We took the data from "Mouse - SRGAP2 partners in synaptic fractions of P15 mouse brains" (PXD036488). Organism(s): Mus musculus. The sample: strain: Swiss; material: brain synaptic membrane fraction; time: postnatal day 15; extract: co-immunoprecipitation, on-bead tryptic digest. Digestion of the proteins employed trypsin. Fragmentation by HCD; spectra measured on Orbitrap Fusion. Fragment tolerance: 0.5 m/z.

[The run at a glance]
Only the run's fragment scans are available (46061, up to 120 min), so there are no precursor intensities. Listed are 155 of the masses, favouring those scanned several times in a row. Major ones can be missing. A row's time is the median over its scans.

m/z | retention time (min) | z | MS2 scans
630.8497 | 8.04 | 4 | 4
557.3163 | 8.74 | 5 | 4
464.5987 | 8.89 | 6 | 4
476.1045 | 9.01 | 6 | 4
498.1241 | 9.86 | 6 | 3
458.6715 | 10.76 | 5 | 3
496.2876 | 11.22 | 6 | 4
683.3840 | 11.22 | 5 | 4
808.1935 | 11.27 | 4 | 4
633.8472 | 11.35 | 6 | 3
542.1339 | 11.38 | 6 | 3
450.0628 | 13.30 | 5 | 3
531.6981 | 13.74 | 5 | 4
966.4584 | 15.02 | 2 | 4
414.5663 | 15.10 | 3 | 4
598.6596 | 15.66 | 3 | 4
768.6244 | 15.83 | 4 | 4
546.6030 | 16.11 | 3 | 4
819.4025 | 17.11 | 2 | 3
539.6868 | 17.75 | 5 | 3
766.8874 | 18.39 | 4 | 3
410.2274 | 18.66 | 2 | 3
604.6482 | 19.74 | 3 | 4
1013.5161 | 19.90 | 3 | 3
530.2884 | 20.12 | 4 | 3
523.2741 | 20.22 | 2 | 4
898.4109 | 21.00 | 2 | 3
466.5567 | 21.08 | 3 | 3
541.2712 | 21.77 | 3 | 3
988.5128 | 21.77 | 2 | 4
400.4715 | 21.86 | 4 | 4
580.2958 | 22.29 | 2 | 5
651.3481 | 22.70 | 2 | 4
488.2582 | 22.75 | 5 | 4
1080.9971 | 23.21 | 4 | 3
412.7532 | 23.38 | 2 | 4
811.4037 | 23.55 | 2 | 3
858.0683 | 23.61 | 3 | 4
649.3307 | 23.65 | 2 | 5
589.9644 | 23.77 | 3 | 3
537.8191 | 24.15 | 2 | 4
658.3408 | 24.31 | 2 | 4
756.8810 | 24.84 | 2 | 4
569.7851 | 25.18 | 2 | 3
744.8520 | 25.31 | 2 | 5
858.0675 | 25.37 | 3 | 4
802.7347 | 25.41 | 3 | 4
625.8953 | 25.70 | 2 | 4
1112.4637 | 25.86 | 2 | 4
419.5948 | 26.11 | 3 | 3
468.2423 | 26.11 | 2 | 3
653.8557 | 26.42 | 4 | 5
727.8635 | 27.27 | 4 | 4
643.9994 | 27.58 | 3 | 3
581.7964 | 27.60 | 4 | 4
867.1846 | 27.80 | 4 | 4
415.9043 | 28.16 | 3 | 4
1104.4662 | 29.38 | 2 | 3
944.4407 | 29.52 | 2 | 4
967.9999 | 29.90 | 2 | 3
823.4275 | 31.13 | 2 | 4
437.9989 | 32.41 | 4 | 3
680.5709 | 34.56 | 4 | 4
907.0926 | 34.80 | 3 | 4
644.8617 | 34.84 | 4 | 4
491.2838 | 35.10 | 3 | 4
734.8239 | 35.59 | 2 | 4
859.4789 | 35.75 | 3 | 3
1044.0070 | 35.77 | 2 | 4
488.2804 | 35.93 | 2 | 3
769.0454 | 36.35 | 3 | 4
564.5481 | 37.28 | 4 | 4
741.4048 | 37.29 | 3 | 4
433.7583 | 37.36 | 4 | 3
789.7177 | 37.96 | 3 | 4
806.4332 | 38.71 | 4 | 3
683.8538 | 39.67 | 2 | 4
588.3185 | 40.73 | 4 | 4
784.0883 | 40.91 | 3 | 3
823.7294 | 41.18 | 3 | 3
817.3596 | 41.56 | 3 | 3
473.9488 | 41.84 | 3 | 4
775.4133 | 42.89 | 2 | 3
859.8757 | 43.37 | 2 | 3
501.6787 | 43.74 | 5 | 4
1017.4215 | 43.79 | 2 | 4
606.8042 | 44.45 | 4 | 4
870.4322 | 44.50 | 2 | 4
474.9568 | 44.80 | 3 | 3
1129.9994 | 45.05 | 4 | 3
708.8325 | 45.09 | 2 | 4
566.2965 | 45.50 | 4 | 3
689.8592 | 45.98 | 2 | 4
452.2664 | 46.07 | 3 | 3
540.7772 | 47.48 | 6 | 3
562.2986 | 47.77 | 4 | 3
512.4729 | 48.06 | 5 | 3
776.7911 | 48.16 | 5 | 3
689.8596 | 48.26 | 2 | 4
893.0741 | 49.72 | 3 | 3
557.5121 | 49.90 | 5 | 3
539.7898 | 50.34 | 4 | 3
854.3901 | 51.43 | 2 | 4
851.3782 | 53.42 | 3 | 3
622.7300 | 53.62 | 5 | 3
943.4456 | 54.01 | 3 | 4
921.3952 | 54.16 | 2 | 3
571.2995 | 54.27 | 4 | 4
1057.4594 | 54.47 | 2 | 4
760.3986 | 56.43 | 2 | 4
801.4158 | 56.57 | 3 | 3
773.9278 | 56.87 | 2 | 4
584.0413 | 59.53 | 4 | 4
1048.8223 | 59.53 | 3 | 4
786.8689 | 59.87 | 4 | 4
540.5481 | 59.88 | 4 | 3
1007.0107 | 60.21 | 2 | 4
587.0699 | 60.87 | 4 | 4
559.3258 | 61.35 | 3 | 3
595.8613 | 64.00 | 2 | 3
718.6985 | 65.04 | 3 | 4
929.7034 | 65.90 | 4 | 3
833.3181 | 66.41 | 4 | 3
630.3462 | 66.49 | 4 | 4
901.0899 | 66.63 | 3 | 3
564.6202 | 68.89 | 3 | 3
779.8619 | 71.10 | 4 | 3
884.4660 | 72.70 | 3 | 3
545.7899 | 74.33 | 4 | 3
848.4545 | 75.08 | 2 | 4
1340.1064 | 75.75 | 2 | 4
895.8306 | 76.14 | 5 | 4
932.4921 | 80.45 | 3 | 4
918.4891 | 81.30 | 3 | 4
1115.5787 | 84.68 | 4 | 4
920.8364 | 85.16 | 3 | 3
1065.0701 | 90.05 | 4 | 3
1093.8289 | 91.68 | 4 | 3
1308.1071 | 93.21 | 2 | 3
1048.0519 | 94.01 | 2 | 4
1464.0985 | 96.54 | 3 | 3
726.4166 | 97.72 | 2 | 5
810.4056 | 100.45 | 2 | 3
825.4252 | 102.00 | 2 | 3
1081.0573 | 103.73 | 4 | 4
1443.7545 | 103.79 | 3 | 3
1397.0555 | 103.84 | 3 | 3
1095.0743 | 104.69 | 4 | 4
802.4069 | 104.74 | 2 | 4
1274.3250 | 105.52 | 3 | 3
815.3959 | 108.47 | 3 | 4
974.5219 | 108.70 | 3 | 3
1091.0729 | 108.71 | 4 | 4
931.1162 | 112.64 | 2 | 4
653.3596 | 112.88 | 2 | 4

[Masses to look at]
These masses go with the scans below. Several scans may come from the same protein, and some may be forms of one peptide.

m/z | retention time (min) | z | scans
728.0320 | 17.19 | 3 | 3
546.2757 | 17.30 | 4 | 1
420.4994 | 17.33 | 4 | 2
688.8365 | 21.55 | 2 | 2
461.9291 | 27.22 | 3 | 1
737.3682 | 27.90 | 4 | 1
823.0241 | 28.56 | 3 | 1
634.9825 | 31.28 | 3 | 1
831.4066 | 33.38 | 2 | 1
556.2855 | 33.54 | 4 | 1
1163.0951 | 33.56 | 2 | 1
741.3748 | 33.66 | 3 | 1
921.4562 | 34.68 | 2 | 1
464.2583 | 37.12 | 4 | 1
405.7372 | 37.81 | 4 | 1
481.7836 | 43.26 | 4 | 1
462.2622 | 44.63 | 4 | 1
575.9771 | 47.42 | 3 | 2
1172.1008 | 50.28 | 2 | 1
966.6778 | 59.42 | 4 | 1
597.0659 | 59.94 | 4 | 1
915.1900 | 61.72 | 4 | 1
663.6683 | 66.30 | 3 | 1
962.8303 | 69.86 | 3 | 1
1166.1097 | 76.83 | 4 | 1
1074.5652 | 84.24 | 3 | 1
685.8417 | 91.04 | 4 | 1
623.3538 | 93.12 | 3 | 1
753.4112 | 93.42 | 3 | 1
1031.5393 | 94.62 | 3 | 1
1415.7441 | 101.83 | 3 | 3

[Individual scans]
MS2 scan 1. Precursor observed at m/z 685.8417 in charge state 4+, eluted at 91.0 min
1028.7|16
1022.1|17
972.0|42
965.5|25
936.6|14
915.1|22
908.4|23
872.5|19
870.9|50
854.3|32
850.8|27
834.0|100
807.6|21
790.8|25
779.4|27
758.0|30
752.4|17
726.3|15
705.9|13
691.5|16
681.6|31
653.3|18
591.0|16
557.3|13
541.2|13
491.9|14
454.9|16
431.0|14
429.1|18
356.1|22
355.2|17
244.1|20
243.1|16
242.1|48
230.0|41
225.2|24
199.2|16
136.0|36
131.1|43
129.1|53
Fragment matches: 244.1 -> y2+ +PK; 691.5 -> y6+; 854.3 -> y7+ +Y; 491.9 -> y8++ +K; 541.2 -> y9++ +V; 591.0 -> y10++ +V; 705.9 -> y12++ +DD; 779.4 -> y13++ +F; 872.5 -> y15++ +DA; 936.6 -> y16++ +Q; 972.0 -> y17++ +A; 1028.7 -> y18++ +I; 790.8 -> y21+++ +DAK; 834.0 -> y22+++ +E; 242.1 -> b2+ +LQ; 557.3 -> b5+ +EDA; 129.1 -> y1-H2O+; 965.5 -> y8-NH3+; 225.2 -> b2-NH3+; 752.4 -> b20+++ or y20+++; 681.6 -> parent-H2O++++; 136.0 -> Y immonium
Best match: LQEDAKIAQDAFDDVVKYFGENPK
Confidence: 99%

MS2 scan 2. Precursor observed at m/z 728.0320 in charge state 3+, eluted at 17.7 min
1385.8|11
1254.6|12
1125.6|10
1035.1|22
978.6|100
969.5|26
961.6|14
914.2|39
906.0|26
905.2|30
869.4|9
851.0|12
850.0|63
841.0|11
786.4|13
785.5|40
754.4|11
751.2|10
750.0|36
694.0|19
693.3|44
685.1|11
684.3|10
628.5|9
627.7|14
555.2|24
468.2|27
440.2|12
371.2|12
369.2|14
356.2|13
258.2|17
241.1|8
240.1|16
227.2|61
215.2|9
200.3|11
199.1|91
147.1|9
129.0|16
Fragment matches: 147.1 -> y1+ +K; 371.2 -> y3+ +SH; 468.2 -> y4+ +P; 555.2 -> y5+ +S; 754.4 -> y7+ +AK; 869.4 -> y8+ +D; 1125.6 -> y10+ +QQ; 1254.6 -> y11+ +E; 627.7 -> y11++; 1385.8 -> y12+ +M; 693.3 -> y12++; 750.0 -> y13++ +L; 785.5 -> y14++ +A; 850.0 -> y15++ +E; 914.2 -> y16++ +Q; 978.6 -> y17++ +E; 1035.1 -> y18++ +L; 227.2 -> b2+ +LL; 356.2 -> b3+ +E; 129.0 -> y1-H2O+; 841.0 -> y15-H2O++; 969.5 -> y17-H2O++; 199.1 -> a2+; 684.3 -> b6+ or y12-H2O++
Best match: LLEQEALMEQQDAKSPSHK
Confidence: 99%

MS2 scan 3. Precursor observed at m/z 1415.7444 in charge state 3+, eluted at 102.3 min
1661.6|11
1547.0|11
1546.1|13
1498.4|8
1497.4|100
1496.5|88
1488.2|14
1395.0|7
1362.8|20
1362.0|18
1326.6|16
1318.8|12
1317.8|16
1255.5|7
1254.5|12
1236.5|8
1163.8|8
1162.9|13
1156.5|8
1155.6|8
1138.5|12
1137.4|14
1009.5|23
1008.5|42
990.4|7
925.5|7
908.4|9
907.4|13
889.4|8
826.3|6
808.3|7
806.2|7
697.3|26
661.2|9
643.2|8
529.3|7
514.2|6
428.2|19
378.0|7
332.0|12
Fragment matches: none made
Best match: unassigned

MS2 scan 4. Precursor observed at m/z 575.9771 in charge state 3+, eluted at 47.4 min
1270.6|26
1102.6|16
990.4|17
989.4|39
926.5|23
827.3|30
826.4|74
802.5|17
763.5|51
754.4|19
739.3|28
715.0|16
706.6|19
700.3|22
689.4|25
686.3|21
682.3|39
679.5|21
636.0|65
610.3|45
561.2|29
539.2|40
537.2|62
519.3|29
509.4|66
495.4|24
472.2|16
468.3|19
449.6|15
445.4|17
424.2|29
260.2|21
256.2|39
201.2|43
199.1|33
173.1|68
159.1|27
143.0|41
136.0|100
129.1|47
Fragment matches: 260.2 -> y2+ +LK; 199.1 -> y3++ +H; 468.3 -> y4+ +A; 539.2 -> y5+ +A; 610.3 -> y6+ +A; 739.3 -> y7+ +E; 826.4 -> y8+ +S; 989.4 -> y9+ +Y; 495.4 -> y9++; 1102.6 -> y10+ +L; 1270.6 -> y12+ +PA; 636.0 -> y12++; 424.2 -> y12+++; 686.3 -> y13++ +T; 715.0 -> y14++ +G; 763.5 -> y15++ +P; 509.4 -> y15+++; 201.2 -> b2+ +LS; 129.1 -> y1-H2O+; 754.4 -> y15-H2O++; 173.1 -> a2+; 136.0 -> Y immonium; 827.3 -> y8+ M+1; 990.4 -> y9+ M+1
Best match: LSPGTPALYSEAAAHLK
Confidence: 99%

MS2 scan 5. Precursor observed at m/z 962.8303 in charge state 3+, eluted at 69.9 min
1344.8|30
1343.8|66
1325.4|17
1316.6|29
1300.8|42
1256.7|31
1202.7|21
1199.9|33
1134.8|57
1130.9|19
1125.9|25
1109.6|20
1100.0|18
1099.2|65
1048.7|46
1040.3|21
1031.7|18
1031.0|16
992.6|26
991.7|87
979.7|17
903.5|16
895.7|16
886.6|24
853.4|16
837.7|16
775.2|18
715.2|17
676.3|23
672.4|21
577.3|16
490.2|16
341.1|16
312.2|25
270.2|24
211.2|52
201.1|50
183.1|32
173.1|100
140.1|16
Fragment matches: 577.3 -> y5+; 676.3 -> y6+ +V; 903.5 -> y8+ +QV; 1031.7 -> y9+ +Q; 1202.7 -> y11+ +GN; 1316.6 -> y12+ +N; 715.2 -> y13++ +L; 991.7 -> y18++; 1048.7 -> y19++ +N; 1099.2 -> y20++ +T; 1134.8 -> y21++ +A; 1256.7 -> y23++ +DE; 1343.8 -> y25++ +SS; 201.1 -> b2+ +SL; 490.2 -> b5+ +SSD; 1125.9 -> y21-H2O++; 183.1 -> b2-H2O+; 270.2 -> b3-H2O+; 672.4 -> b7-H2O+; 173.1 -> a2+; 886.6 -> y16++ or y8-NH3+
Best match: SLSSDEATNPISRVLNGNQQVVETSLK
Confidence: 99%

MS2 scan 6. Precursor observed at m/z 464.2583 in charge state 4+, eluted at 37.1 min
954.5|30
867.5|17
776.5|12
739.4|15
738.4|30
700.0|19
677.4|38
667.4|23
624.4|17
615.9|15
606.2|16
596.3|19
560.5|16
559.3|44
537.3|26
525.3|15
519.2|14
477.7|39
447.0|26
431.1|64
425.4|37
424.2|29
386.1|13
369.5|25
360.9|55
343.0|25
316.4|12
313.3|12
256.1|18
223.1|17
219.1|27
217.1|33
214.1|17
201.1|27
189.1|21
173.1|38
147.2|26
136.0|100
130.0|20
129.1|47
Relative to scan 4, the neutral mass is about 128.09 Da heavier. Recurring here: scan 4's b2+. Shifted by that mass, divided by the ion's charge: scan 4's y5+ to 667.4 (y6+ here), y6+ to 738.4 (y7+ here), y7+ to 867.5 (y8+ here), y8+ to 954.5 (y9+ here), y9++ to 559.3 (y10++ here).
Fragment matches: 147.2 -> y1+ +K; 525.3 -> y4+ +HLK; 667.4 -> y6+ +AA; 738.4 -> y7+ +A; 867.5 -> y8+ +E; 954.5 -> y9+ +S; 477.7 -> y9++; 559.3 -> y10++ +Y; 615.9 -> y11++ +L; 700.0 -> y13++ +PA; 201.1 -> b2+ +LS; 624.4 -> b7+; 129.1 -> y1-H2O+; 606.2 -> b7-H2O+; 173.1 -> a2+; 596.3 -> y5+ or a7+; 136.0 -> Y immonium; 739.4 -> y7+ M+1
Best match: LSPGTPALYSEAAAHLKK
Confidence: 99%

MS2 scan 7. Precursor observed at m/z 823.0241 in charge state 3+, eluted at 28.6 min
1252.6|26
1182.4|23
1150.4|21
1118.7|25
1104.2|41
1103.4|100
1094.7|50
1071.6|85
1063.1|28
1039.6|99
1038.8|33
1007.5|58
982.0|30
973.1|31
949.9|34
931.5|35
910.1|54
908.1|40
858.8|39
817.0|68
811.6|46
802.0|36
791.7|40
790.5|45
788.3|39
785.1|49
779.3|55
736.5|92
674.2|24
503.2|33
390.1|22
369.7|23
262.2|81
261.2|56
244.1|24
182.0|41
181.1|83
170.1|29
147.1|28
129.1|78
Fragment matches: none made
Best match: unassigned

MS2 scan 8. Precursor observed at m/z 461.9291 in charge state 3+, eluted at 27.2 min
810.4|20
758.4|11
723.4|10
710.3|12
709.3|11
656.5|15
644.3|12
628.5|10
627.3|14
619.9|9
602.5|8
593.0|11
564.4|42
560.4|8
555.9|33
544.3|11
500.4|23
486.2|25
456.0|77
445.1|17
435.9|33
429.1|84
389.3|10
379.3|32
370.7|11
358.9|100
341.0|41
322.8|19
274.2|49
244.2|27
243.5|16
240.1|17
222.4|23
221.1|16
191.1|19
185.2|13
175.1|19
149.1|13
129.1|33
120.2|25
Fragment matches: 175.1 -> y1+ +R; 644.3 -> y5+; 322.8 -> y5++; 379.3 -> y6++ +I; 435.9 -> y7++ +L; 500.4 -> y8++ +E; 564.4 -> y9++ +Q; 627.3 -> b5+; 240.1 -> b2-NH3+; 486.2 -> a4+; 456.0 -> parent-H2O+++
Best match: QQQELIAELRR
Confidence: 99%

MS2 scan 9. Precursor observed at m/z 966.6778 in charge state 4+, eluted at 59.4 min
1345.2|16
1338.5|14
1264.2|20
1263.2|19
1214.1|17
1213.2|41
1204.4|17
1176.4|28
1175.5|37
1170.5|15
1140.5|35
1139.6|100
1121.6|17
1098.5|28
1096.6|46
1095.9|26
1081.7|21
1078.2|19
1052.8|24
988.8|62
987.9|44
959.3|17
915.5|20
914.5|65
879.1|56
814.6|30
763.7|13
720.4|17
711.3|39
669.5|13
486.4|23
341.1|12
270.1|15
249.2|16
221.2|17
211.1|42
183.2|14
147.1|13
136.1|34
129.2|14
Fragment matches: 147.1 -> y1+ +K; 486.4 -> y4+ +PIE; 1098.5 -> y9+; 763.7 -> y13++; 814.6 -> y14++ +T; 879.1 -> y15++ +E; 914.5 -> y16++ +A; 987.9 -> y17++ +F; 1052.8 -> y18++ +E; 1095.9 -> y19++ +S; 1139.6 -> y20++ +S; 1213.2 -> y21++ +F; 1345.2 -> y23++ +YT; 959.3 -> b9+; 1175.5 -> b11+ +SE; 1338.5 -> b12+ +Y; 720.4 -> b13++ +T; 129.2 -> y1-H2O+; 1081.7 -> y9-NH3+; 1204.4 -> y21-H2O++; 136.1 -> Y immonium; 1176.4 -> b11+ M+1
Best match: TDSTHSSNESEYTFSSEFAETEDIAPRTEEPIEK
Confidence: 90%

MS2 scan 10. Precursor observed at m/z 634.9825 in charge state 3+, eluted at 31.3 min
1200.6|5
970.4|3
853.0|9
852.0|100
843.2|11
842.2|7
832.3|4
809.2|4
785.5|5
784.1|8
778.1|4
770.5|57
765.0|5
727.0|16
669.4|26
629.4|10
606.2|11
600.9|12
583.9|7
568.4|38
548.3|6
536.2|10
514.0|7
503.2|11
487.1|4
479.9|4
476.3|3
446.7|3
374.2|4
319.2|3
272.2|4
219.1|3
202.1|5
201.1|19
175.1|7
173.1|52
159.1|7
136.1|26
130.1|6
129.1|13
Fragment matches: 175.1 -> y1+ +R; 374.2 -> y3+ +AQ; 503.2 -> y4+ +E; 479.9 -> y8++; 536.2 -> y9++ +L; 1200.6 -> y10+ +E; 600.9 -> y10++; 669.4 -> y11++ +H; 446.7 -> y11+++; 727.0 -> y12++ +D; 770.5 -> y13++ +S; 514.0 -> y13+++; 852.0 -> y14++ +Y; 568.4 -> y14+++; 606.2 -> y15+++ +L; 201.1 -> b2+ +SL; 832.3 -> b7+; 785.5 -> y7-NH3+; 548.3 -> b5-H2O+; 173.1 -> a2+; 843.2 -> y14-H2O++ or y14-NH3++; 629.4 -> parent-H2O+++; 136.1 -> Y immonium
Best match: SLYSDHELRALDEAQR
Confidence: 99%

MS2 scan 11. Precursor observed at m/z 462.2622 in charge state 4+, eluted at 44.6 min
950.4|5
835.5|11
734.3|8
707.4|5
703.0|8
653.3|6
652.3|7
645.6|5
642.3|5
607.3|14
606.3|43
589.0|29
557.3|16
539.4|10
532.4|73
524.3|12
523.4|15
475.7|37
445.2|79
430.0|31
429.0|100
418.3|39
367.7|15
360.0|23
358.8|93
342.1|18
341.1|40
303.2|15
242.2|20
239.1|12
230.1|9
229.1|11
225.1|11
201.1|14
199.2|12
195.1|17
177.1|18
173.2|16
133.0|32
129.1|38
Fragment matches: 303.2 -> y2+ +RK; 606.3 -> y5+ +STD; 734.3 -> y6+ +K; 367.7 -> y6++; 835.5 -> y7+ +T; 950.4 -> y8+ +D; 475.7 -> y8++; 532.4 -> y9++ +L; 589.0 -> y10++ +L; 645.6 -> y11++ +L; 703.0 -> y12++ +D; 242.2 -> b2+ +LQ; 557.3 -> b5+ +SLD; 129.1 -> y1-H2O+; 523.4 -> y9-H2O++; 225.1 -> b2-NH3+; 652.3 -> b6-H2O+; 642.3 -> a6+; 418.3 -> y3+ or y7++; 607.3 -> y5+ M+1
Best match: LQSLDLLLDTKSTDRK
Confidence: 99%

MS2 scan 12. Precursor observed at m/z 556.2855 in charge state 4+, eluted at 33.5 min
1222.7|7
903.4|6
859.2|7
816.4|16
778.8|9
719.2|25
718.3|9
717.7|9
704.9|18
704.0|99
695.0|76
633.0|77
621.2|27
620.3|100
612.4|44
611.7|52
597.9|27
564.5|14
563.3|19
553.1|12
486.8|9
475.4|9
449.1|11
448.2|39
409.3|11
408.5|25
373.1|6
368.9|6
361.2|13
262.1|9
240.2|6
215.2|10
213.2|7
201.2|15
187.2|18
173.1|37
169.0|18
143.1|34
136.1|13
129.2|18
Fragment matches: 262.1 -> y2+ +SR; 361.2 -> y3+ +V; 448.2 -> y4+ +S; 563.3 -> y5+ +N(+0.98); 620.3 -> y6+ +G; 719.2 -> y7+ +V; 816.4 -> y8+ +P; 903.4 -> y9+ +S; 201.2 -> b2+ +SI; 1222.7 -> b11+; 611.7 -> b11++; 704.0 -> b13++ +PS; 695.0 -> b13-H2O++; 173.1 -> a2+; 449.1 -> y4+ M+1; 621.2 -> y6+ M+1
Best match: SIEDLHRGSNLPSPVGN(+0.98)SVSR
Confidence: 98%

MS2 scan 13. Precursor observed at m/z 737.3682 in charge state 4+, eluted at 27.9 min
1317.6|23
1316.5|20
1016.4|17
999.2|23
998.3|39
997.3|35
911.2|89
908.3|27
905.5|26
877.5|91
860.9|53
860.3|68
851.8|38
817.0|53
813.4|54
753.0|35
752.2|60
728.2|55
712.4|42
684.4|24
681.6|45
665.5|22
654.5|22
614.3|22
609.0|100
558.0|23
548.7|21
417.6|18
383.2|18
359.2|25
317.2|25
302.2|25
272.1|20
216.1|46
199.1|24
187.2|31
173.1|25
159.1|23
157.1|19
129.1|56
Fragment matches: 359.2 -> y6++; 609.0 -> y11++; 665.5 -> y12++ +I; 752.2 -> y14++ +SS; 817.0 -> y15++ +E; 860.3 -> y16++ +S; 712.4 -> y21+++; 877.5 -> y25+++; 911.2 -> y26+++ +T; 216.1 -> b2+ +SQ; 317.2 -> b3+ +T; 159.1 -> b3++; 684.4 -> b6+ +PNR; 558.0 -> b11++; 614.3 -> b12++ +L; 157.1 -> y1-H2O+; 199.1 -> b2-NH3+; 905.5 -> b18-H2O++ or y26-H2O+++; 908.3 -> y17-H2O++ or y17-NH3++
Best match: SQTPNRQGTGSLSESSIPSISDTSTPRR
Confidence: 90%

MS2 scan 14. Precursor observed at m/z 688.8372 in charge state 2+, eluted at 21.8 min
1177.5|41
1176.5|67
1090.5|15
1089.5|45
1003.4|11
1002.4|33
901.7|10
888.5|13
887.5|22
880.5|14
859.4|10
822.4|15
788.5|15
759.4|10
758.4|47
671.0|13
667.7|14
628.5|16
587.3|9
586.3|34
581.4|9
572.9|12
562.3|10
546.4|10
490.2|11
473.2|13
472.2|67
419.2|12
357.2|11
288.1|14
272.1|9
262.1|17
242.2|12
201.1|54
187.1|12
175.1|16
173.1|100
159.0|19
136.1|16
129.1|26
Fragment matches: 175.1 -> y1+ +R; 262.1 -> y2+ +S; 472.2 -> y4+ +PI; 586.3 -> y5+ +N; 758.4 -> y7+ +AT; 887.5 -> y8+ +E; 1002.4 -> y9+ +D; 1089.5 -> y10+ +S; 1176.5 -> y11+ +S; 201.1 -> b2+ +SL; 288.1 -> b3+ +S; 490.2 -> b5+ +SD; 173.1 -> a2+; 357.2 -> y3-H2O+ or b4-H2O+; 473.2 -> y4+ M+1; 587.3 -> y5+ M+1; 759.4 -> y7+ M+1; 888.5 -> y8+ M+1; 1003.4 -> y9+ M+1; 1090.5 -> y10+ M+1; 1177.5 -> y11+ M+1
Best match: SLSSDEATNPISR
Confidence: 99%

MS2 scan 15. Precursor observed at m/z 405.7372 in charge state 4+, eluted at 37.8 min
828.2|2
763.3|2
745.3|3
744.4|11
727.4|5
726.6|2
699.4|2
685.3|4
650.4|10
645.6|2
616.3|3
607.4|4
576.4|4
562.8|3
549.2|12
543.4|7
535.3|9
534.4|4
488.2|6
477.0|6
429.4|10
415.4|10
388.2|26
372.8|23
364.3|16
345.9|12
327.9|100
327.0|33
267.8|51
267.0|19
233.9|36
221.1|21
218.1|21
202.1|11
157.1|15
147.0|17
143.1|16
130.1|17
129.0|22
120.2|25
Fragment matches: 147.0 -> y1+ +K; 218.1 -> y2+ +A; 388.2 -> y4+ +GL; 535.3 -> y5+ +F; 650.4 -> y6+ +D; 763.3 -> y7+ +I; 607.4 -> b5+; 744.4 -> b6+ +H; 372.8 -> b6++; 429.4 -> b7++ +I; 543.4 -> b9++ +ID; 129.0 -> y1-H2O+; 727.4 -> b6-NH3+; 534.4 -> b9-H2O++; 120.2 -> F immonium; 745.3 -> b6+ M+1
Best match: KEHVIHIIDFGLAK
Confidence: 99%

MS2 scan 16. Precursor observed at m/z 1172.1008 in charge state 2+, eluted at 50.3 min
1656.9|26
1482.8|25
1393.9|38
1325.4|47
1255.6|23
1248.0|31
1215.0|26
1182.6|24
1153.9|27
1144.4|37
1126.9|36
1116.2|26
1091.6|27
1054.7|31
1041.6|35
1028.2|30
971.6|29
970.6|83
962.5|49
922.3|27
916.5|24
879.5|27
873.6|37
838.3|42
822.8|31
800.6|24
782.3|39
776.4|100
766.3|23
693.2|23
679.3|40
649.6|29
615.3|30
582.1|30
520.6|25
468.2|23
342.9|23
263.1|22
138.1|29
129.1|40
Fragment matches: 582.1 -> y5+; 679.3 -> y6+ +P; 776.4 -> y7+ +P; 873.6 -> y8+ +P; 970.6 -> y9+ +P; 1041.6 -> y10+ +A; 1028.2 -> y23++; 129.1 -> y1-H2O+; 468.2 -> y4-NH3+; 800.6 -> b11-H2O+; 971.6 -> y9+ M+1
Best match: SSGGSGSGGLAEGAGAVAPPPPPPQIK
Confidence: 90%

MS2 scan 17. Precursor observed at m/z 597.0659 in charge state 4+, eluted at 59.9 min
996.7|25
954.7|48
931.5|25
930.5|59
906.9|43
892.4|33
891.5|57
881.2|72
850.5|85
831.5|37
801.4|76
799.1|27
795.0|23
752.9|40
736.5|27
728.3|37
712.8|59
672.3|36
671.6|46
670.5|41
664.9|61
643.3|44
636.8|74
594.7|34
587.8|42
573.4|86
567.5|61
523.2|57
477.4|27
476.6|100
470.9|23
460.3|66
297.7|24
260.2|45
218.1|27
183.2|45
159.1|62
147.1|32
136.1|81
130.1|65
Fragment matches: 147.1 -> y1+ +K; 260.2 -> y2+ +L; 460.3 -> y4+ +TV; 573.4 -> y5+ +I; 801.4 -> y7+ +DI; 930.5 -> y8+ +E; 736.5 -> y14++; 523.2 -> b4+; 671.6 -> b12++; 728.3 -> b13++ +I; 850.5 -> b15++ +ED; 567.5 -> b15+++; 906.9 -> b16++ +I; 136.1 -> Y immonium; 931.5 -> y8+ M+1
Best match: DNRHVYEGKDGAIEDIITVLK
Confidence: 99%

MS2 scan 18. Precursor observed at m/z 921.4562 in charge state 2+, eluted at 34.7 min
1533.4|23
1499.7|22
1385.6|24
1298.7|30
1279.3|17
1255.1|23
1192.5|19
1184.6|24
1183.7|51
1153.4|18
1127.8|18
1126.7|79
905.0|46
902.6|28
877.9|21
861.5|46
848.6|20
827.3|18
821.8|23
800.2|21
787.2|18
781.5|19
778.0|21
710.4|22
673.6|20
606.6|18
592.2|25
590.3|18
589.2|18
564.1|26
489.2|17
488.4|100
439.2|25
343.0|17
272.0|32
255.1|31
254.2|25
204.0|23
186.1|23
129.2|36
Fragment matches: 488.4 -> y4+; 861.5 -> y8+; 1126.7 -> y11+ +PPA; 564.1 -> y11++; 1183.7 -> y12+ +G; 1298.7 -> y13+ +D; 1499.7 -> y15+ +NS; 129.2 -> y1-H2O+; 254.2 -> b3-H2O+; 439.2 -> b5-H2O+; 489.2 -> y4+ M+1; 1127.8 -> y11+ M+1; 1184.6 -> y12+ M+1
Best match: ASIANSDGPPAGSQTPPFK
Confidence: 99%

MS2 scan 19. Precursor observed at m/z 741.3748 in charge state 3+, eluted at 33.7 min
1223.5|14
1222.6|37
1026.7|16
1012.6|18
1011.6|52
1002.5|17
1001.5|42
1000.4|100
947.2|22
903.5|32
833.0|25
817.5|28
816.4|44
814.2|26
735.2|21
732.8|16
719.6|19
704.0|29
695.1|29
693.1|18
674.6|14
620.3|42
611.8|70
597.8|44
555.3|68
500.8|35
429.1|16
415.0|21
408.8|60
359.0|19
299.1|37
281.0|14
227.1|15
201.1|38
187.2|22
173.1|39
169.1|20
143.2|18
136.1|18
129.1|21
Same neutral mass as scan 12, in a different charge state and at about the same time. Recurring here: scan 12's b2+, b11+, b11++, b13++, y6+, y8+ and y9+.
Fragment matches: 620.3 -> y6+; 816.4 -> y8+ +PV; 408.8 -> y8++; 903.5 -> y9+ +S; 1000.4 -> y10+ +P; 500.8 -> y10++; 833.0 -> y16++; 947.2 -> y18++ +DL; 1011.6 -> y19++ +E; 201.1 -> b2+ +SI; 555.3 -> b10++; 1222.6 -> b11+ +L; 611.8 -> b11++; 704.0 -> b13++ +PS; 695.1 -> b13-H2O++; 173.1 -> a2+; 817.5 -> y8+ M+1; 1001.5 -> y10+ M+1; 1223.5 -> b11+ M+1
Best match: SIEDLHRGSNLPSPVGN(+0.98)SVSR
Confidence: 80%

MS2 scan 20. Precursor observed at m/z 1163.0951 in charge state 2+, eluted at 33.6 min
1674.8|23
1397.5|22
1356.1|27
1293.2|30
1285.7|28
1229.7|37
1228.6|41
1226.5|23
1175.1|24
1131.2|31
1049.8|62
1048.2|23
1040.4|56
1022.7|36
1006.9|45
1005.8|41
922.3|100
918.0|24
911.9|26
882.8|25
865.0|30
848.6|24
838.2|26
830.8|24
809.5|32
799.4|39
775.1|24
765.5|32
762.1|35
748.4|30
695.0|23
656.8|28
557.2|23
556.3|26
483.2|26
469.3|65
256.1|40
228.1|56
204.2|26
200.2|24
Fragment matches: 469.3 -> y5+; 556.3 -> y6+ +S; 809.5 -> y9+ +GPV; 1228.6 -> y13+; 1285.7 -> y14+ +G; 1674.8 -> y18+; 838.2 -> y18++; 922.3 -> y20++ +PA; 1005.8 -> y22++ +PA; 1049.8 -> y23++ +S; 228.1 -> b2+ +NL; 483.2 -> b5+ +SPA; 1040.4 -> b11+; 200.2 -> a2+ or y2-H2O+; 1229.7 -> y13+ M+1
Best match: NLSPAPASSSQGPPPQGPVSPGPAK
Confidence: 90%

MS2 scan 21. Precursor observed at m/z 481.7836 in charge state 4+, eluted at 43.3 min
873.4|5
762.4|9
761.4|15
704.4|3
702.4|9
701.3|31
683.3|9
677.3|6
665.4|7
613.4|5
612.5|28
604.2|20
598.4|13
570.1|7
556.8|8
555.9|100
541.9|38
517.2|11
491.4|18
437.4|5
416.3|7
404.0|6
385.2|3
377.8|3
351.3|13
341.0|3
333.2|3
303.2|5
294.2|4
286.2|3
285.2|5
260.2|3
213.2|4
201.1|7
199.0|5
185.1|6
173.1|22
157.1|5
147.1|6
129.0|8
Fragment matches: 303.2 -> y2+ +QR; 416.3 -> y3+ +L; 517.2 -> y4+ +T; 604.2 -> y5+ +S; 701.3 -> y6+ +P; 351.3 -> y6++; 598.4 -> b5+; 377.8 -> b6++ +R; 491.4 -> b8++ +LN; 555.9 -> b9++ +E; 612.5 -> b10++ +L; 704.4 -> b12++ +PS; 157.1 -> y1-H2O+; 683.3 -> y6-H2O+; 129.0 -> a1+; 702.4 -> y6+ M+1
Best match: RQLSLRLNELPSTLQR
Confidence: 99%

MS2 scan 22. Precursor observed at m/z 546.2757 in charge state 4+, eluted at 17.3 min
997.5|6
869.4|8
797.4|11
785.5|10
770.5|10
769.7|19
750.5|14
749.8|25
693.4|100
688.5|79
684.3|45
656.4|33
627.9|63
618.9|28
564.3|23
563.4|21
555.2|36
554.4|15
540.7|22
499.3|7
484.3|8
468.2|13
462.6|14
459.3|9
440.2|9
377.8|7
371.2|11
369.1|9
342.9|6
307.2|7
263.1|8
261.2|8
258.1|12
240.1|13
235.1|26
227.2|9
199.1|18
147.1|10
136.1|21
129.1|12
Same neutral mass as scan 2, in a different charge state and at about the same time. The peaks in common include that scan's y3+, y4+, y5+, y8+, y11++, y12++, y13++ and y14++.
Fragment matches: 147.1 -> y1+ +K; 371.2 -> y3+ +SH; 468.2 -> y4+ +P; 235.1 -> y4++; 555.2 -> y5+ +S; 377.8 -> y7++ +AK; 869.4 -> y8+ +D; 997.5 -> y9+ +Q; 499.3 -> y9++; 563.4 -> y10++ +Q; 627.9 -> y11++ +E; 693.4 -> y12++ +M; 462.6 -> y12+++; 749.8 -> y13++ +L; 785.5 -> y14++ +A; 227.2 -> b2+ +LL; 484.3 -> b4+ +EQ; 307.2 -> b5++ +E; 684.3 -> b6+ +A; 797.4 -> b7+ +L; 750.5 -> b13++; 129.1 -> y1-H2O+; 554.4 -> y10-H2O++; 618.9 -> y11-H2O++; 199.1 -> a2+; 656.4 -> a6+
Best match: LLEQEALMEQQDAKSPSHK
Confidence: 99%

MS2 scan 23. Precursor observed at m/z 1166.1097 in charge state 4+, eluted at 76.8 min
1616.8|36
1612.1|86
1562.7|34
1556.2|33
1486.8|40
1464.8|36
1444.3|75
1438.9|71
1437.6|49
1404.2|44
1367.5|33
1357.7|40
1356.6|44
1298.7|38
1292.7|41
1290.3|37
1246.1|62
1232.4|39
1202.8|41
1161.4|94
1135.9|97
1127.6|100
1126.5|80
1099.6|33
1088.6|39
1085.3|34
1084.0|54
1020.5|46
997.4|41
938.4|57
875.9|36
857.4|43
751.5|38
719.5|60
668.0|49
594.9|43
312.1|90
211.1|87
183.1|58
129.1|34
Fragment matches: none made
Best match: unassigned

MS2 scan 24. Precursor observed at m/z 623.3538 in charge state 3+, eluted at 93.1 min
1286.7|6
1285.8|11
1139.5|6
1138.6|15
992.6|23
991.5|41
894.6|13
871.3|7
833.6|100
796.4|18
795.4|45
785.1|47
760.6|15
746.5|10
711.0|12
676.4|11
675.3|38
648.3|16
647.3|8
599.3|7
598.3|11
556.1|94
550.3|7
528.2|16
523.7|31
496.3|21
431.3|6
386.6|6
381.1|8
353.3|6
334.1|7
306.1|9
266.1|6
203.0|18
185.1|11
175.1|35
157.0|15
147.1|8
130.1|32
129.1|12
Fragment matches: 147.1 -> y1+ +K; 648.3 -> y5+; 795.4 -> y6+ +F; 894.6 -> y7+ +V; 991.5 -> y8+ +P; 496.3 -> y8++; 1138.6 -> y9+ +F; 1285.8 -> y10+ +F; 785.1 -> y13++ +PSV; 523.7 -> y13+++; 833.6 -> y14++ +P; 556.1 -> y14+++; 203.0 -> b2+ +TT; 129.1 -> y1-H2O+; 185.1 -> b2-H2O+; 528.2 -> b10-H2O++; 175.1 -> a2+; 796.4 -> y6+ M+1; 992.6 -> y8+ M+1; 1139.5 -> y9+ M+1; 1286.7 -> y10+ M+1
Best match: TTPPSVFFPVFVRFVK
Confidence: 99%

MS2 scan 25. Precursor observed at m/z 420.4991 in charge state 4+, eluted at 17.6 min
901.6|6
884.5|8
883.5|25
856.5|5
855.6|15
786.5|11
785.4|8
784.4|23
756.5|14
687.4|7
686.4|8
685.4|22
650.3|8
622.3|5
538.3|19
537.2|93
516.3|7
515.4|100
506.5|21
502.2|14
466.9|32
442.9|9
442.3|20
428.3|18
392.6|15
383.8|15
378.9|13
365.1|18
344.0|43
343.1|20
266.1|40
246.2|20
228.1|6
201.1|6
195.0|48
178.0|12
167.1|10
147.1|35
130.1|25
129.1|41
Fragment matches: 147.1 -> y1+ +K; 246.2 -> y2+ +V; 466.9 -> y8++; 515.4 -> y9++ +P; 344.0 -> y9+++; 195.0 -> b2+ +GH; 266.1 -> b3+ +A; 365.1 -> b4+ +V; 537.2 -> b6+ +GD; 650.3 -> b7+ +I; 129.1 -> y1-H2O+; 228.1 -> y2-H2O+; 167.1 -> a2+; 622.3 -> a7+; 538.3 -> b6+ M+1
Best match: GHAVGDIPGVRFKVVK
Confidence: 99%

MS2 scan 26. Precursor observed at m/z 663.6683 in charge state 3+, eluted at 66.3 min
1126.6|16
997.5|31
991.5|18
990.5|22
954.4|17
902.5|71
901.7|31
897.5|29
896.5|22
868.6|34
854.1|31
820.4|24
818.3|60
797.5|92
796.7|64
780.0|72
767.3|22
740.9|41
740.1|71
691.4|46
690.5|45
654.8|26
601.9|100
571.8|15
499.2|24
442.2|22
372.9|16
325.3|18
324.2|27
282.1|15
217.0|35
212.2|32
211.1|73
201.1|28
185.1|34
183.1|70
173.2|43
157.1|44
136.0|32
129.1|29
Fragment matches: none made
Best match: none found

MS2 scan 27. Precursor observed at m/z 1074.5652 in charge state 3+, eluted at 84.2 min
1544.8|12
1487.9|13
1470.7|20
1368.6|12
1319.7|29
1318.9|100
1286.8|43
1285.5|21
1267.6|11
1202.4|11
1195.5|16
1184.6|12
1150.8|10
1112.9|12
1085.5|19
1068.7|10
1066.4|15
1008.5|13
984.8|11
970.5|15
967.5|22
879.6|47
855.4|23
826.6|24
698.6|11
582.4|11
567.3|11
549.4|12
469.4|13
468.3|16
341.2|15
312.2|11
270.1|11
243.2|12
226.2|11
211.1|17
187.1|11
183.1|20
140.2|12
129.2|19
Fragment matches: 855.4 -> y7+; 970.5 -> y8+ +D; 1085.5 -> y9+ +D; 1184.6 -> y10+ +V; 1285.5 -> y11+ +T; 1470.7 -> y13+ +GQ; 243.2 -> b2+ +KN; 582.4 -> b5+ +IIL; 826.6 -> b15++; 129.2 -> y1-H2O+; 226.2 -> b2-NH3+; 879.6 -> b8-H2O+; 1008.5 -> b9-NH3+; 1267.6 -> y11-H2O+ or b11+
Best match: KNIILEEGKEILVGDVGQTVDDPYTTFVK via the M+1 peak
Confidence: 50%
Next best: KNIILEEGKEILVGDVGQ(+0.98)TVDDPYTTFVK (confidence 20%)
A deamidated peptide is hard to tell from a heavier isotope of the unmodified one.

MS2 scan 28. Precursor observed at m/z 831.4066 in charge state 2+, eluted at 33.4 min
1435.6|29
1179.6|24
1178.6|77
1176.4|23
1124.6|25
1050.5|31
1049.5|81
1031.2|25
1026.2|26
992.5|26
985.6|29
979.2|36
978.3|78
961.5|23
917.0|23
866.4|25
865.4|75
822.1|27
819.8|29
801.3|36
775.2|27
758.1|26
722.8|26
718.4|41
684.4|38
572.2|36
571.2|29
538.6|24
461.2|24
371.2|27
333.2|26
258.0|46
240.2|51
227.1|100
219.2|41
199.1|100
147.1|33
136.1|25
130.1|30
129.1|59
Relative to scan 22, this peptide measures about 520.28 Da lighter. Recurring here: scan 22's b2+, b6+ and y1+.
Fragment matches: 147.1 -> y1+ +K; 333.2 -> y3+ +DA; 461.2 -> y4+ +Q; 718.4 -> y6+ +EQ; 865.4 -> y7+ +M(+15.99); 978.3 -> y8+ +L; 1049.5 -> y9+ +A; 1178.6 -> y10+ +E; 1435.6 -> y12+ +EQ; 775.2 -> y13++ +L; 227.1 -> b2+ +LL; 684.4 -> b6+; 129.1 -> y1-H2O+; 571.2 -> y5-H2O+; 961.5 -> y8-NH3+; 199.1 -> a2+; 866.4 -> y7+ M+1; 979.2 -> y8+ M+1; 1050.5 -> y9+ M+1; 1179.6 -> y10+ M+1
Best match: LLEQEALM(+15.99)EQQDAK
Confidence: 99%

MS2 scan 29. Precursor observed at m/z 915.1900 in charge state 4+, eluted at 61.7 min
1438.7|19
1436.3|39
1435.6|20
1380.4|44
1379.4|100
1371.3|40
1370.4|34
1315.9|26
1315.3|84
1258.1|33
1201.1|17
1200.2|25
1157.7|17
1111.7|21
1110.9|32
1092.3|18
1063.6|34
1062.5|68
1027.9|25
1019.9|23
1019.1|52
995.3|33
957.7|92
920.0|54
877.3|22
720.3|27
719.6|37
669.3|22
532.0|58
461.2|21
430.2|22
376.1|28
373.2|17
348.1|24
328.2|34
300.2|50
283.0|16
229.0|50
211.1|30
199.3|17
Fragment matches: 373.2 -> y3+ +PEK; 669.3 -> y6+ +PAK; 1027.9 -> y17++; 1092.3 -> y18++ +E; 1200.2 -> y20++ +SE; 1315.3 -> y22++ +DD; 877.3 -> y22+++; 1379.4 -> y23++ +Q; 920.0 -> y23+++; 1435.6 -> y24++ +I; 957.7 -> y24+++; 995.3 -> y25+++ +L; 1019.1 -> y26+++ +A; 1110.9 -> y28+++ +FE; 229.0 -> b3+ +GGN; 328.2 -> b4+ +V; 211.1 -> b3-H2O+; 1315.9 -> b23-H2O++
Best match: GGNVFEALIQDDSEEEEEEEENRVLKPAKPEK
Confidence: 90%

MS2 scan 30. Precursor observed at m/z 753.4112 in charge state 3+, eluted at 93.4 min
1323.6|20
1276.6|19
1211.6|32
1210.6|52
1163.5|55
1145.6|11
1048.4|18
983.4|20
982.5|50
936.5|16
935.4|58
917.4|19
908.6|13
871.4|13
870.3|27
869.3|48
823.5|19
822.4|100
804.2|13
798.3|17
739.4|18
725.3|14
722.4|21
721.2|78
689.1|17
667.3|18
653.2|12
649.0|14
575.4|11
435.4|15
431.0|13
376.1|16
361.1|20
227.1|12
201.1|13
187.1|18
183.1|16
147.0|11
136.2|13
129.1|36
Fragment matches: 147.0 -> y1+ +K; 721.2 -> y6+; 361.1 -> y6++; 822.4 -> y7+ +T; 935.4 -> y8+ +L; 1048.4 -> y9+ +I; 1163.5 -> y10+ +D; 1276.6 -> y11+ +I; 667.3 -> b5+; 798.3 -> b6+ +M; 869.3 -> b7+ +A; 435.4 -> b7++; 982.5 -> b8+ +I; 1210.6 -> b10+ +ID; 1323.6 -> b11+ +I; 917.4 -> y8-H2O+; 1145.6 -> y10-H2O+; 653.2 -> b11-H2O++; 136.2 -> Y immonium; 722.4 -> y6+ M+1; 823.5 -> y7+ M+1; 870.3 -> b7+ M+1; 936.5 -> y8+ M+1; 983.4 -> b8+ M+1; 1211.6 -> b10+ M+1
Best match: KEVYFMAIIDILTPYDAKK
Confidence: 99%

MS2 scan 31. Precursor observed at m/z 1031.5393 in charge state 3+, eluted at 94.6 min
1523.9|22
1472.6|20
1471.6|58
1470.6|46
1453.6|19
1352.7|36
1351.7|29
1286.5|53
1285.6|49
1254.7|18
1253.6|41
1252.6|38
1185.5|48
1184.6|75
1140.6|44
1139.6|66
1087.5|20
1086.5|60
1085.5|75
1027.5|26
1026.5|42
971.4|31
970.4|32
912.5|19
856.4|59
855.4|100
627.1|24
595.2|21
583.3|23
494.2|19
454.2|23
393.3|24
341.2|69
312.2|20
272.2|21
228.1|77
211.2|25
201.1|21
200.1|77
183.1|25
Fragment matches: 393.3 -> y3+ +FVK; 494.2 -> y4+ +T; 595.2 -> y5+ +T; 855.4 -> y7+ +PY; 970.4 -> y8+ +D; 1085.5 -> y9+ +D; 1184.6 -> y10+ +V; 1285.6 -> y11+ +T; 1470.6 -> y13+ +GQ; 228.1 -> b2+ +NI; 341.2 -> b3+ +I; 454.2 -> b4+ +L; 583.3 -> b5+ +E; 1026.5 -> b9+; 1139.6 -> b10+ +I; 1252.6 -> b11+ +L; 627.1 -> b11++; 1351.7 -> b12+ +V; 1523.9 -> b14+ +GD; 1453.6 -> y13-NH3+; 200.1 -> a2+; 856.4 -> y7+ M+1; 1027.5 -> b9+ M+1; 1086.5 -> y9+ M+1; 1140.6 -> b10+ M+1; 1185.5 -> y10+ M+1
Best match: NIILEEGKEILVGDVGQTVDDPYTTFVK
Confidence: 99%

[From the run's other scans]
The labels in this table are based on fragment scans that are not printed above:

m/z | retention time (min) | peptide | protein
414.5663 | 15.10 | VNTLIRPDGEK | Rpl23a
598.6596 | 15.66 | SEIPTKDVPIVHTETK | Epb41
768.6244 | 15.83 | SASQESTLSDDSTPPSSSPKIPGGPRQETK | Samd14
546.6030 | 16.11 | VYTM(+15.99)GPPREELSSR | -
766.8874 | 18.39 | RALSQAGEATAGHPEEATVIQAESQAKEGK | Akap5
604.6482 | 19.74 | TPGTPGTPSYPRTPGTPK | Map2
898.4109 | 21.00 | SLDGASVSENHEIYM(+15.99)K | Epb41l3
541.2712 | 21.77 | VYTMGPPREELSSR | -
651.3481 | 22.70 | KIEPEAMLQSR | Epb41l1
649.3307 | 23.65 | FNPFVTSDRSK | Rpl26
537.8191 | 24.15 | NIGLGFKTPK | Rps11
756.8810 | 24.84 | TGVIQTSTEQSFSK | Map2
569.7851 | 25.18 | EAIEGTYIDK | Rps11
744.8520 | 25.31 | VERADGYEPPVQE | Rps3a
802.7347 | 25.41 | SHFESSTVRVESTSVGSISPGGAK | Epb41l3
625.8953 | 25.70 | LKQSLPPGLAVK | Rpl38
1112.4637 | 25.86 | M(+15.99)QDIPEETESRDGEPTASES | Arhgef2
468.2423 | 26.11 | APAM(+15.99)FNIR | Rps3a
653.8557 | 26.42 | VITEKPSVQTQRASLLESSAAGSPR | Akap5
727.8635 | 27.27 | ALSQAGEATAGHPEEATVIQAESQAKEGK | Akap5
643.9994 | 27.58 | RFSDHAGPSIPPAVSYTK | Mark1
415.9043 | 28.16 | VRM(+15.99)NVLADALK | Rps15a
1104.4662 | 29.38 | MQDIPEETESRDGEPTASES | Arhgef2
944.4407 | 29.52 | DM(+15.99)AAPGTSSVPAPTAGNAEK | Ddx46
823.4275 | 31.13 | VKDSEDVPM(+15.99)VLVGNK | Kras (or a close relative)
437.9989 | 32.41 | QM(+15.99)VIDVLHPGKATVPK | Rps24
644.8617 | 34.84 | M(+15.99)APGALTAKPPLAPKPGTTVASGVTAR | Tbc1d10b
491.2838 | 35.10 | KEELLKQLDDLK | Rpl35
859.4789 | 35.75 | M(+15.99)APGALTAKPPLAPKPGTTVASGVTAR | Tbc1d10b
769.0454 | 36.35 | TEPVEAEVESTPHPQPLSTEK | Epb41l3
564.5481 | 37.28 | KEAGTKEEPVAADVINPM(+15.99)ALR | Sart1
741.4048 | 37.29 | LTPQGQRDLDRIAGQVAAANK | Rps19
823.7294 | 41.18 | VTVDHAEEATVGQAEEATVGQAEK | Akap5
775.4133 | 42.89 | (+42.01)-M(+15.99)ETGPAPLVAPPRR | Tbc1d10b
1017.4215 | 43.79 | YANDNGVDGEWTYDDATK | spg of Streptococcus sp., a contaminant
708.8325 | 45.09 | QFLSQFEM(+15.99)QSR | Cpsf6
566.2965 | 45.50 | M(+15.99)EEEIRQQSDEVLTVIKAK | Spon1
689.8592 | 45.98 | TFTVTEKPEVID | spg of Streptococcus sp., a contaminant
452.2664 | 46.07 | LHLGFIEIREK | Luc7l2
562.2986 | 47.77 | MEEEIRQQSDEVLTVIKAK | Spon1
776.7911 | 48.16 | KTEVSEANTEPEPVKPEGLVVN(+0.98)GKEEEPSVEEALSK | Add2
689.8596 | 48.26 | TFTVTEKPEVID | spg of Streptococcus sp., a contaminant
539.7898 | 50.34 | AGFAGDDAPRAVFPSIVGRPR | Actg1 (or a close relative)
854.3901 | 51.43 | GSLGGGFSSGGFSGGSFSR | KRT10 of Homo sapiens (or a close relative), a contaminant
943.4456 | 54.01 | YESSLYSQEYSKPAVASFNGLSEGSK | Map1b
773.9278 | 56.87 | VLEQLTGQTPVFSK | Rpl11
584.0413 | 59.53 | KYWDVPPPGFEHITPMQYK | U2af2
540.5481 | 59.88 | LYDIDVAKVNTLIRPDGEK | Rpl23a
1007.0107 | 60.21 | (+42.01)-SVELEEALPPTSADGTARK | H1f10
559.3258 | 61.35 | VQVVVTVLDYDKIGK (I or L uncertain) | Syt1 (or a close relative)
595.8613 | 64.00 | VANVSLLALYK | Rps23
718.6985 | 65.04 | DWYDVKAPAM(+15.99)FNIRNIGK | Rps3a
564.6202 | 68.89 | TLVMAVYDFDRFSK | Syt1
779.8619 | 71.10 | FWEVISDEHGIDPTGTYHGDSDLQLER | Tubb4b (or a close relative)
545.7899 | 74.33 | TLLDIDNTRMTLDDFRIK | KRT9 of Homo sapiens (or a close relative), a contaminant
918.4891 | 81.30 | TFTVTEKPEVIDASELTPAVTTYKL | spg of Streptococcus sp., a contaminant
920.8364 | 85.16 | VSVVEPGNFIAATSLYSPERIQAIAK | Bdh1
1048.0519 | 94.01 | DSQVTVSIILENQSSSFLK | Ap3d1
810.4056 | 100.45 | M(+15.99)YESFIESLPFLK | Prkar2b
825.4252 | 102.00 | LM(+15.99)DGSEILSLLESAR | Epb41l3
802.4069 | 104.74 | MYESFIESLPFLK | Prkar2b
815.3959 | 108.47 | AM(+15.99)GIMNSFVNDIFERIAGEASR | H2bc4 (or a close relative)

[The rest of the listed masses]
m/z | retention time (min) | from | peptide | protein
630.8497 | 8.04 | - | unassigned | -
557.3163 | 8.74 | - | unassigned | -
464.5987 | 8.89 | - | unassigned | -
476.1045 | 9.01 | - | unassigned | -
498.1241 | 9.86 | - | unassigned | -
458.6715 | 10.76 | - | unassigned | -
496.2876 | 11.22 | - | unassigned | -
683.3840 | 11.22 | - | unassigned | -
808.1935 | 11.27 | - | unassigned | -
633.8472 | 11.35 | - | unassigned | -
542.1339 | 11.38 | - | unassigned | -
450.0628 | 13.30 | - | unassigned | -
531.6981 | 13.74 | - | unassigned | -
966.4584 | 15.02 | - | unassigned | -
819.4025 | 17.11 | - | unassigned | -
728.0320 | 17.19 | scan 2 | LLEQEALMEQQDAKSPSHK | Fmnl2
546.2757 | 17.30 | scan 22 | LLEQEALMEQQDAKSPSHK | Fmnl2
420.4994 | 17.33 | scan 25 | GHAVGDIPGVRFKVVK | Rps23
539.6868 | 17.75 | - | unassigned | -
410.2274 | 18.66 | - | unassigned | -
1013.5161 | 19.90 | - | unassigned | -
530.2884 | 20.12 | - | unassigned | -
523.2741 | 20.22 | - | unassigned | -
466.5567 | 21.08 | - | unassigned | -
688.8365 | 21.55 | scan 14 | SLSSDEATNPISR | Nufip2
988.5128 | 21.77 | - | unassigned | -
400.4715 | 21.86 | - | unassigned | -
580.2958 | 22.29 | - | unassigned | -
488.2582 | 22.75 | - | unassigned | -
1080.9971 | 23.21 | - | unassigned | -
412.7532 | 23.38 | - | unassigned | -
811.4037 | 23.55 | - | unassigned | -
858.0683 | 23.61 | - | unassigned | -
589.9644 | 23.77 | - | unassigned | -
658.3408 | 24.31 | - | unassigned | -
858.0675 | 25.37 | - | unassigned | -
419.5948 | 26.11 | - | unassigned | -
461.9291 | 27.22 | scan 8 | QQQELIAELRR | Fmnl2 (or a close relative)
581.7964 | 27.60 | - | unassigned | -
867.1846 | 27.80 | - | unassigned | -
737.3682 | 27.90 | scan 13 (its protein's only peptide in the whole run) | SQTPNRQGTGSLSESSIPSISDTSTPRR | Cacna1e (rests on one peptide)
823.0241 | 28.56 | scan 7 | unassigned | -
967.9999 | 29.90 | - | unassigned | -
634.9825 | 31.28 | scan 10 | SLYSDHELRALDEAQR | Mrpl46
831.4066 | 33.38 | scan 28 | LLEQEALM(+15.99)EQQDAK | Fmnl2
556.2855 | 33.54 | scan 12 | SIEDLHRGSNLPSPVGN(+0.98)SVSR | Fmnl2
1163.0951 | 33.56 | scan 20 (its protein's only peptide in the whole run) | NLSPAPASSSQGPPPQGPVSPGPAK | Lnpk (rests on one peptide)
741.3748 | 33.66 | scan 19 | SIEDLHRGSNLPSPVGN(+0.98)SVSR (uncertain) | Fmnl2, if the peptide is right
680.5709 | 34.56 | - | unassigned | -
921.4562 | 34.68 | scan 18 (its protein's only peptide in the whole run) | ASIANSDGPPAGSQTPPFK | Phactr2 (rests on one peptide)
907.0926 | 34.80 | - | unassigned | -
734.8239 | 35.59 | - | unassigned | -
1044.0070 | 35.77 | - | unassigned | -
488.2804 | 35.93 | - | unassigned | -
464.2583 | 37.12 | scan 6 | LSPGTPALYSEAAAHLKK | Epb41l4b
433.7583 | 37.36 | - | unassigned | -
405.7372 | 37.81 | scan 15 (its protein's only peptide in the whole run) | KEHVIHIIDFGLAK | Csnk1g1 (rests on one peptide)
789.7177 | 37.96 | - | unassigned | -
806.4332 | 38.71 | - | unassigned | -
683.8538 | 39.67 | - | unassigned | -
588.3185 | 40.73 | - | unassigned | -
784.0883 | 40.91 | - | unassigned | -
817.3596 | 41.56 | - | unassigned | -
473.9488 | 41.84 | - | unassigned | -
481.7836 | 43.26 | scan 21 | RQLSLRLNELPSTLQR | Numbl
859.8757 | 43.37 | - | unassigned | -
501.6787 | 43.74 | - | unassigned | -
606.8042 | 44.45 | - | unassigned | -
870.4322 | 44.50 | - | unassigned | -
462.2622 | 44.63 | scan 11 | LQSLDLLLDTKSTDRK | Fmnl2 (or a close relative)
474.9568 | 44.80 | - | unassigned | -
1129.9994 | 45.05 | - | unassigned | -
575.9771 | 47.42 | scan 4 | LSPGTPALYSEAAAHLK | Epb41l4b
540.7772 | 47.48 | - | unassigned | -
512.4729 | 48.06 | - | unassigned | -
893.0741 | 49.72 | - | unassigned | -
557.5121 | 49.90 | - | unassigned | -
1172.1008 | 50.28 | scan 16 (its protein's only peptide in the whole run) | SSGGSGSGGLAEGAGAVAPPPPPPQIK | Erf (rests on one peptide)
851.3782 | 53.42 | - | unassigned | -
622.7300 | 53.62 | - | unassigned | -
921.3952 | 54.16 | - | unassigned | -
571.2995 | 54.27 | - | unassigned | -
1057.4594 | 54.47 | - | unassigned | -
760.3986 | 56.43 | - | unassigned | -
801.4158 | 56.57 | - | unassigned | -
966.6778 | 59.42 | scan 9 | TDSTHSSNESEYTFSSEFAETEDIAPRTEEPIEK | Myo5a
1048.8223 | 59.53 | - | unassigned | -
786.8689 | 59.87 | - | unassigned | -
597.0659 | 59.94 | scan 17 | DNRHVYEGKDGAIEDIITVLK | a variant or close relative of Fmnl2
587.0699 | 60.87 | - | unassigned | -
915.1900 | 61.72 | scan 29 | GGNVFEALIQDDSEEEEEEEENRVLKPAKPEK | Abcf1
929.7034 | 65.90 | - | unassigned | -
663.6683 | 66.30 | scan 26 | unassigned | -
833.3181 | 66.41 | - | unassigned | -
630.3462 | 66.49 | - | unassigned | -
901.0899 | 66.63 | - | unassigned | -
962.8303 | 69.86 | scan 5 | SLSSDEATNPISRVLNGNQQVVETSLK | Nufip2
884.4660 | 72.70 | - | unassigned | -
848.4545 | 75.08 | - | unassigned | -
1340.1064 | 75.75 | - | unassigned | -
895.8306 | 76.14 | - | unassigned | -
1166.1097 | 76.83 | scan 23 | unassigned | -
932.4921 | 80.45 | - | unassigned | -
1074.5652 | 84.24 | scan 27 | KNIILEEGKEILVGDVGQTVDDPYTTFVK via the M+1 peak (uncertain) | Cfl1, if the peptide is right
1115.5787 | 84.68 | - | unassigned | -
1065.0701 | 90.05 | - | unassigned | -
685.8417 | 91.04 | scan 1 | LQEDAKIAQDAFDDVVKYFGENPK | Fmnl2
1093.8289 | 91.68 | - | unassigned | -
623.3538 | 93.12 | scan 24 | TTPPSVFFPVFVRFVK | Fmnl2
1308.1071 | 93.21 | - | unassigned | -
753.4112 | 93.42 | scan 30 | KEVYFMAIIDILTPYDAKK | Pip4k2b
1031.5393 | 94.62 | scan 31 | NIILEEGKEILVGDVGQTVDDPYTTFVK | Cfl1
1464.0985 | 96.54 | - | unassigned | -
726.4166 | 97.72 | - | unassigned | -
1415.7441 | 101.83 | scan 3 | unassigned | -
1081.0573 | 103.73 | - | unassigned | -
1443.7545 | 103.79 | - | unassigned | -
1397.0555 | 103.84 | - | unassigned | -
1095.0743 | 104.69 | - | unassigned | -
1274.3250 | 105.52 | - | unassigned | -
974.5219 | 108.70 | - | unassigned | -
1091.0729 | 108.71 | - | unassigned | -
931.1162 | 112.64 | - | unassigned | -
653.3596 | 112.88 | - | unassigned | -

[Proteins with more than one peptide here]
- Scans 1, 2, 8, 11, 12, 17, 22, 24 and 28: 8 peptides of Formin-like protein 2 (Fmnl2, A2APV2) or of its close relatives. Scan 19 may belong here too.
- Scans 4 and 6: 2 peptides of Erythrocyte membrane protein band 4.1 like 4b (Epb41l4b, A2ALK6). These scans cover residues 541-558 of its 899 residues.
- Scans 5 and 14: 2 peptides of FMR1-interacting protein NUFIP2 (Nufip2, Q5F2E7). These scans cover residues 111-137 of its 692 residues.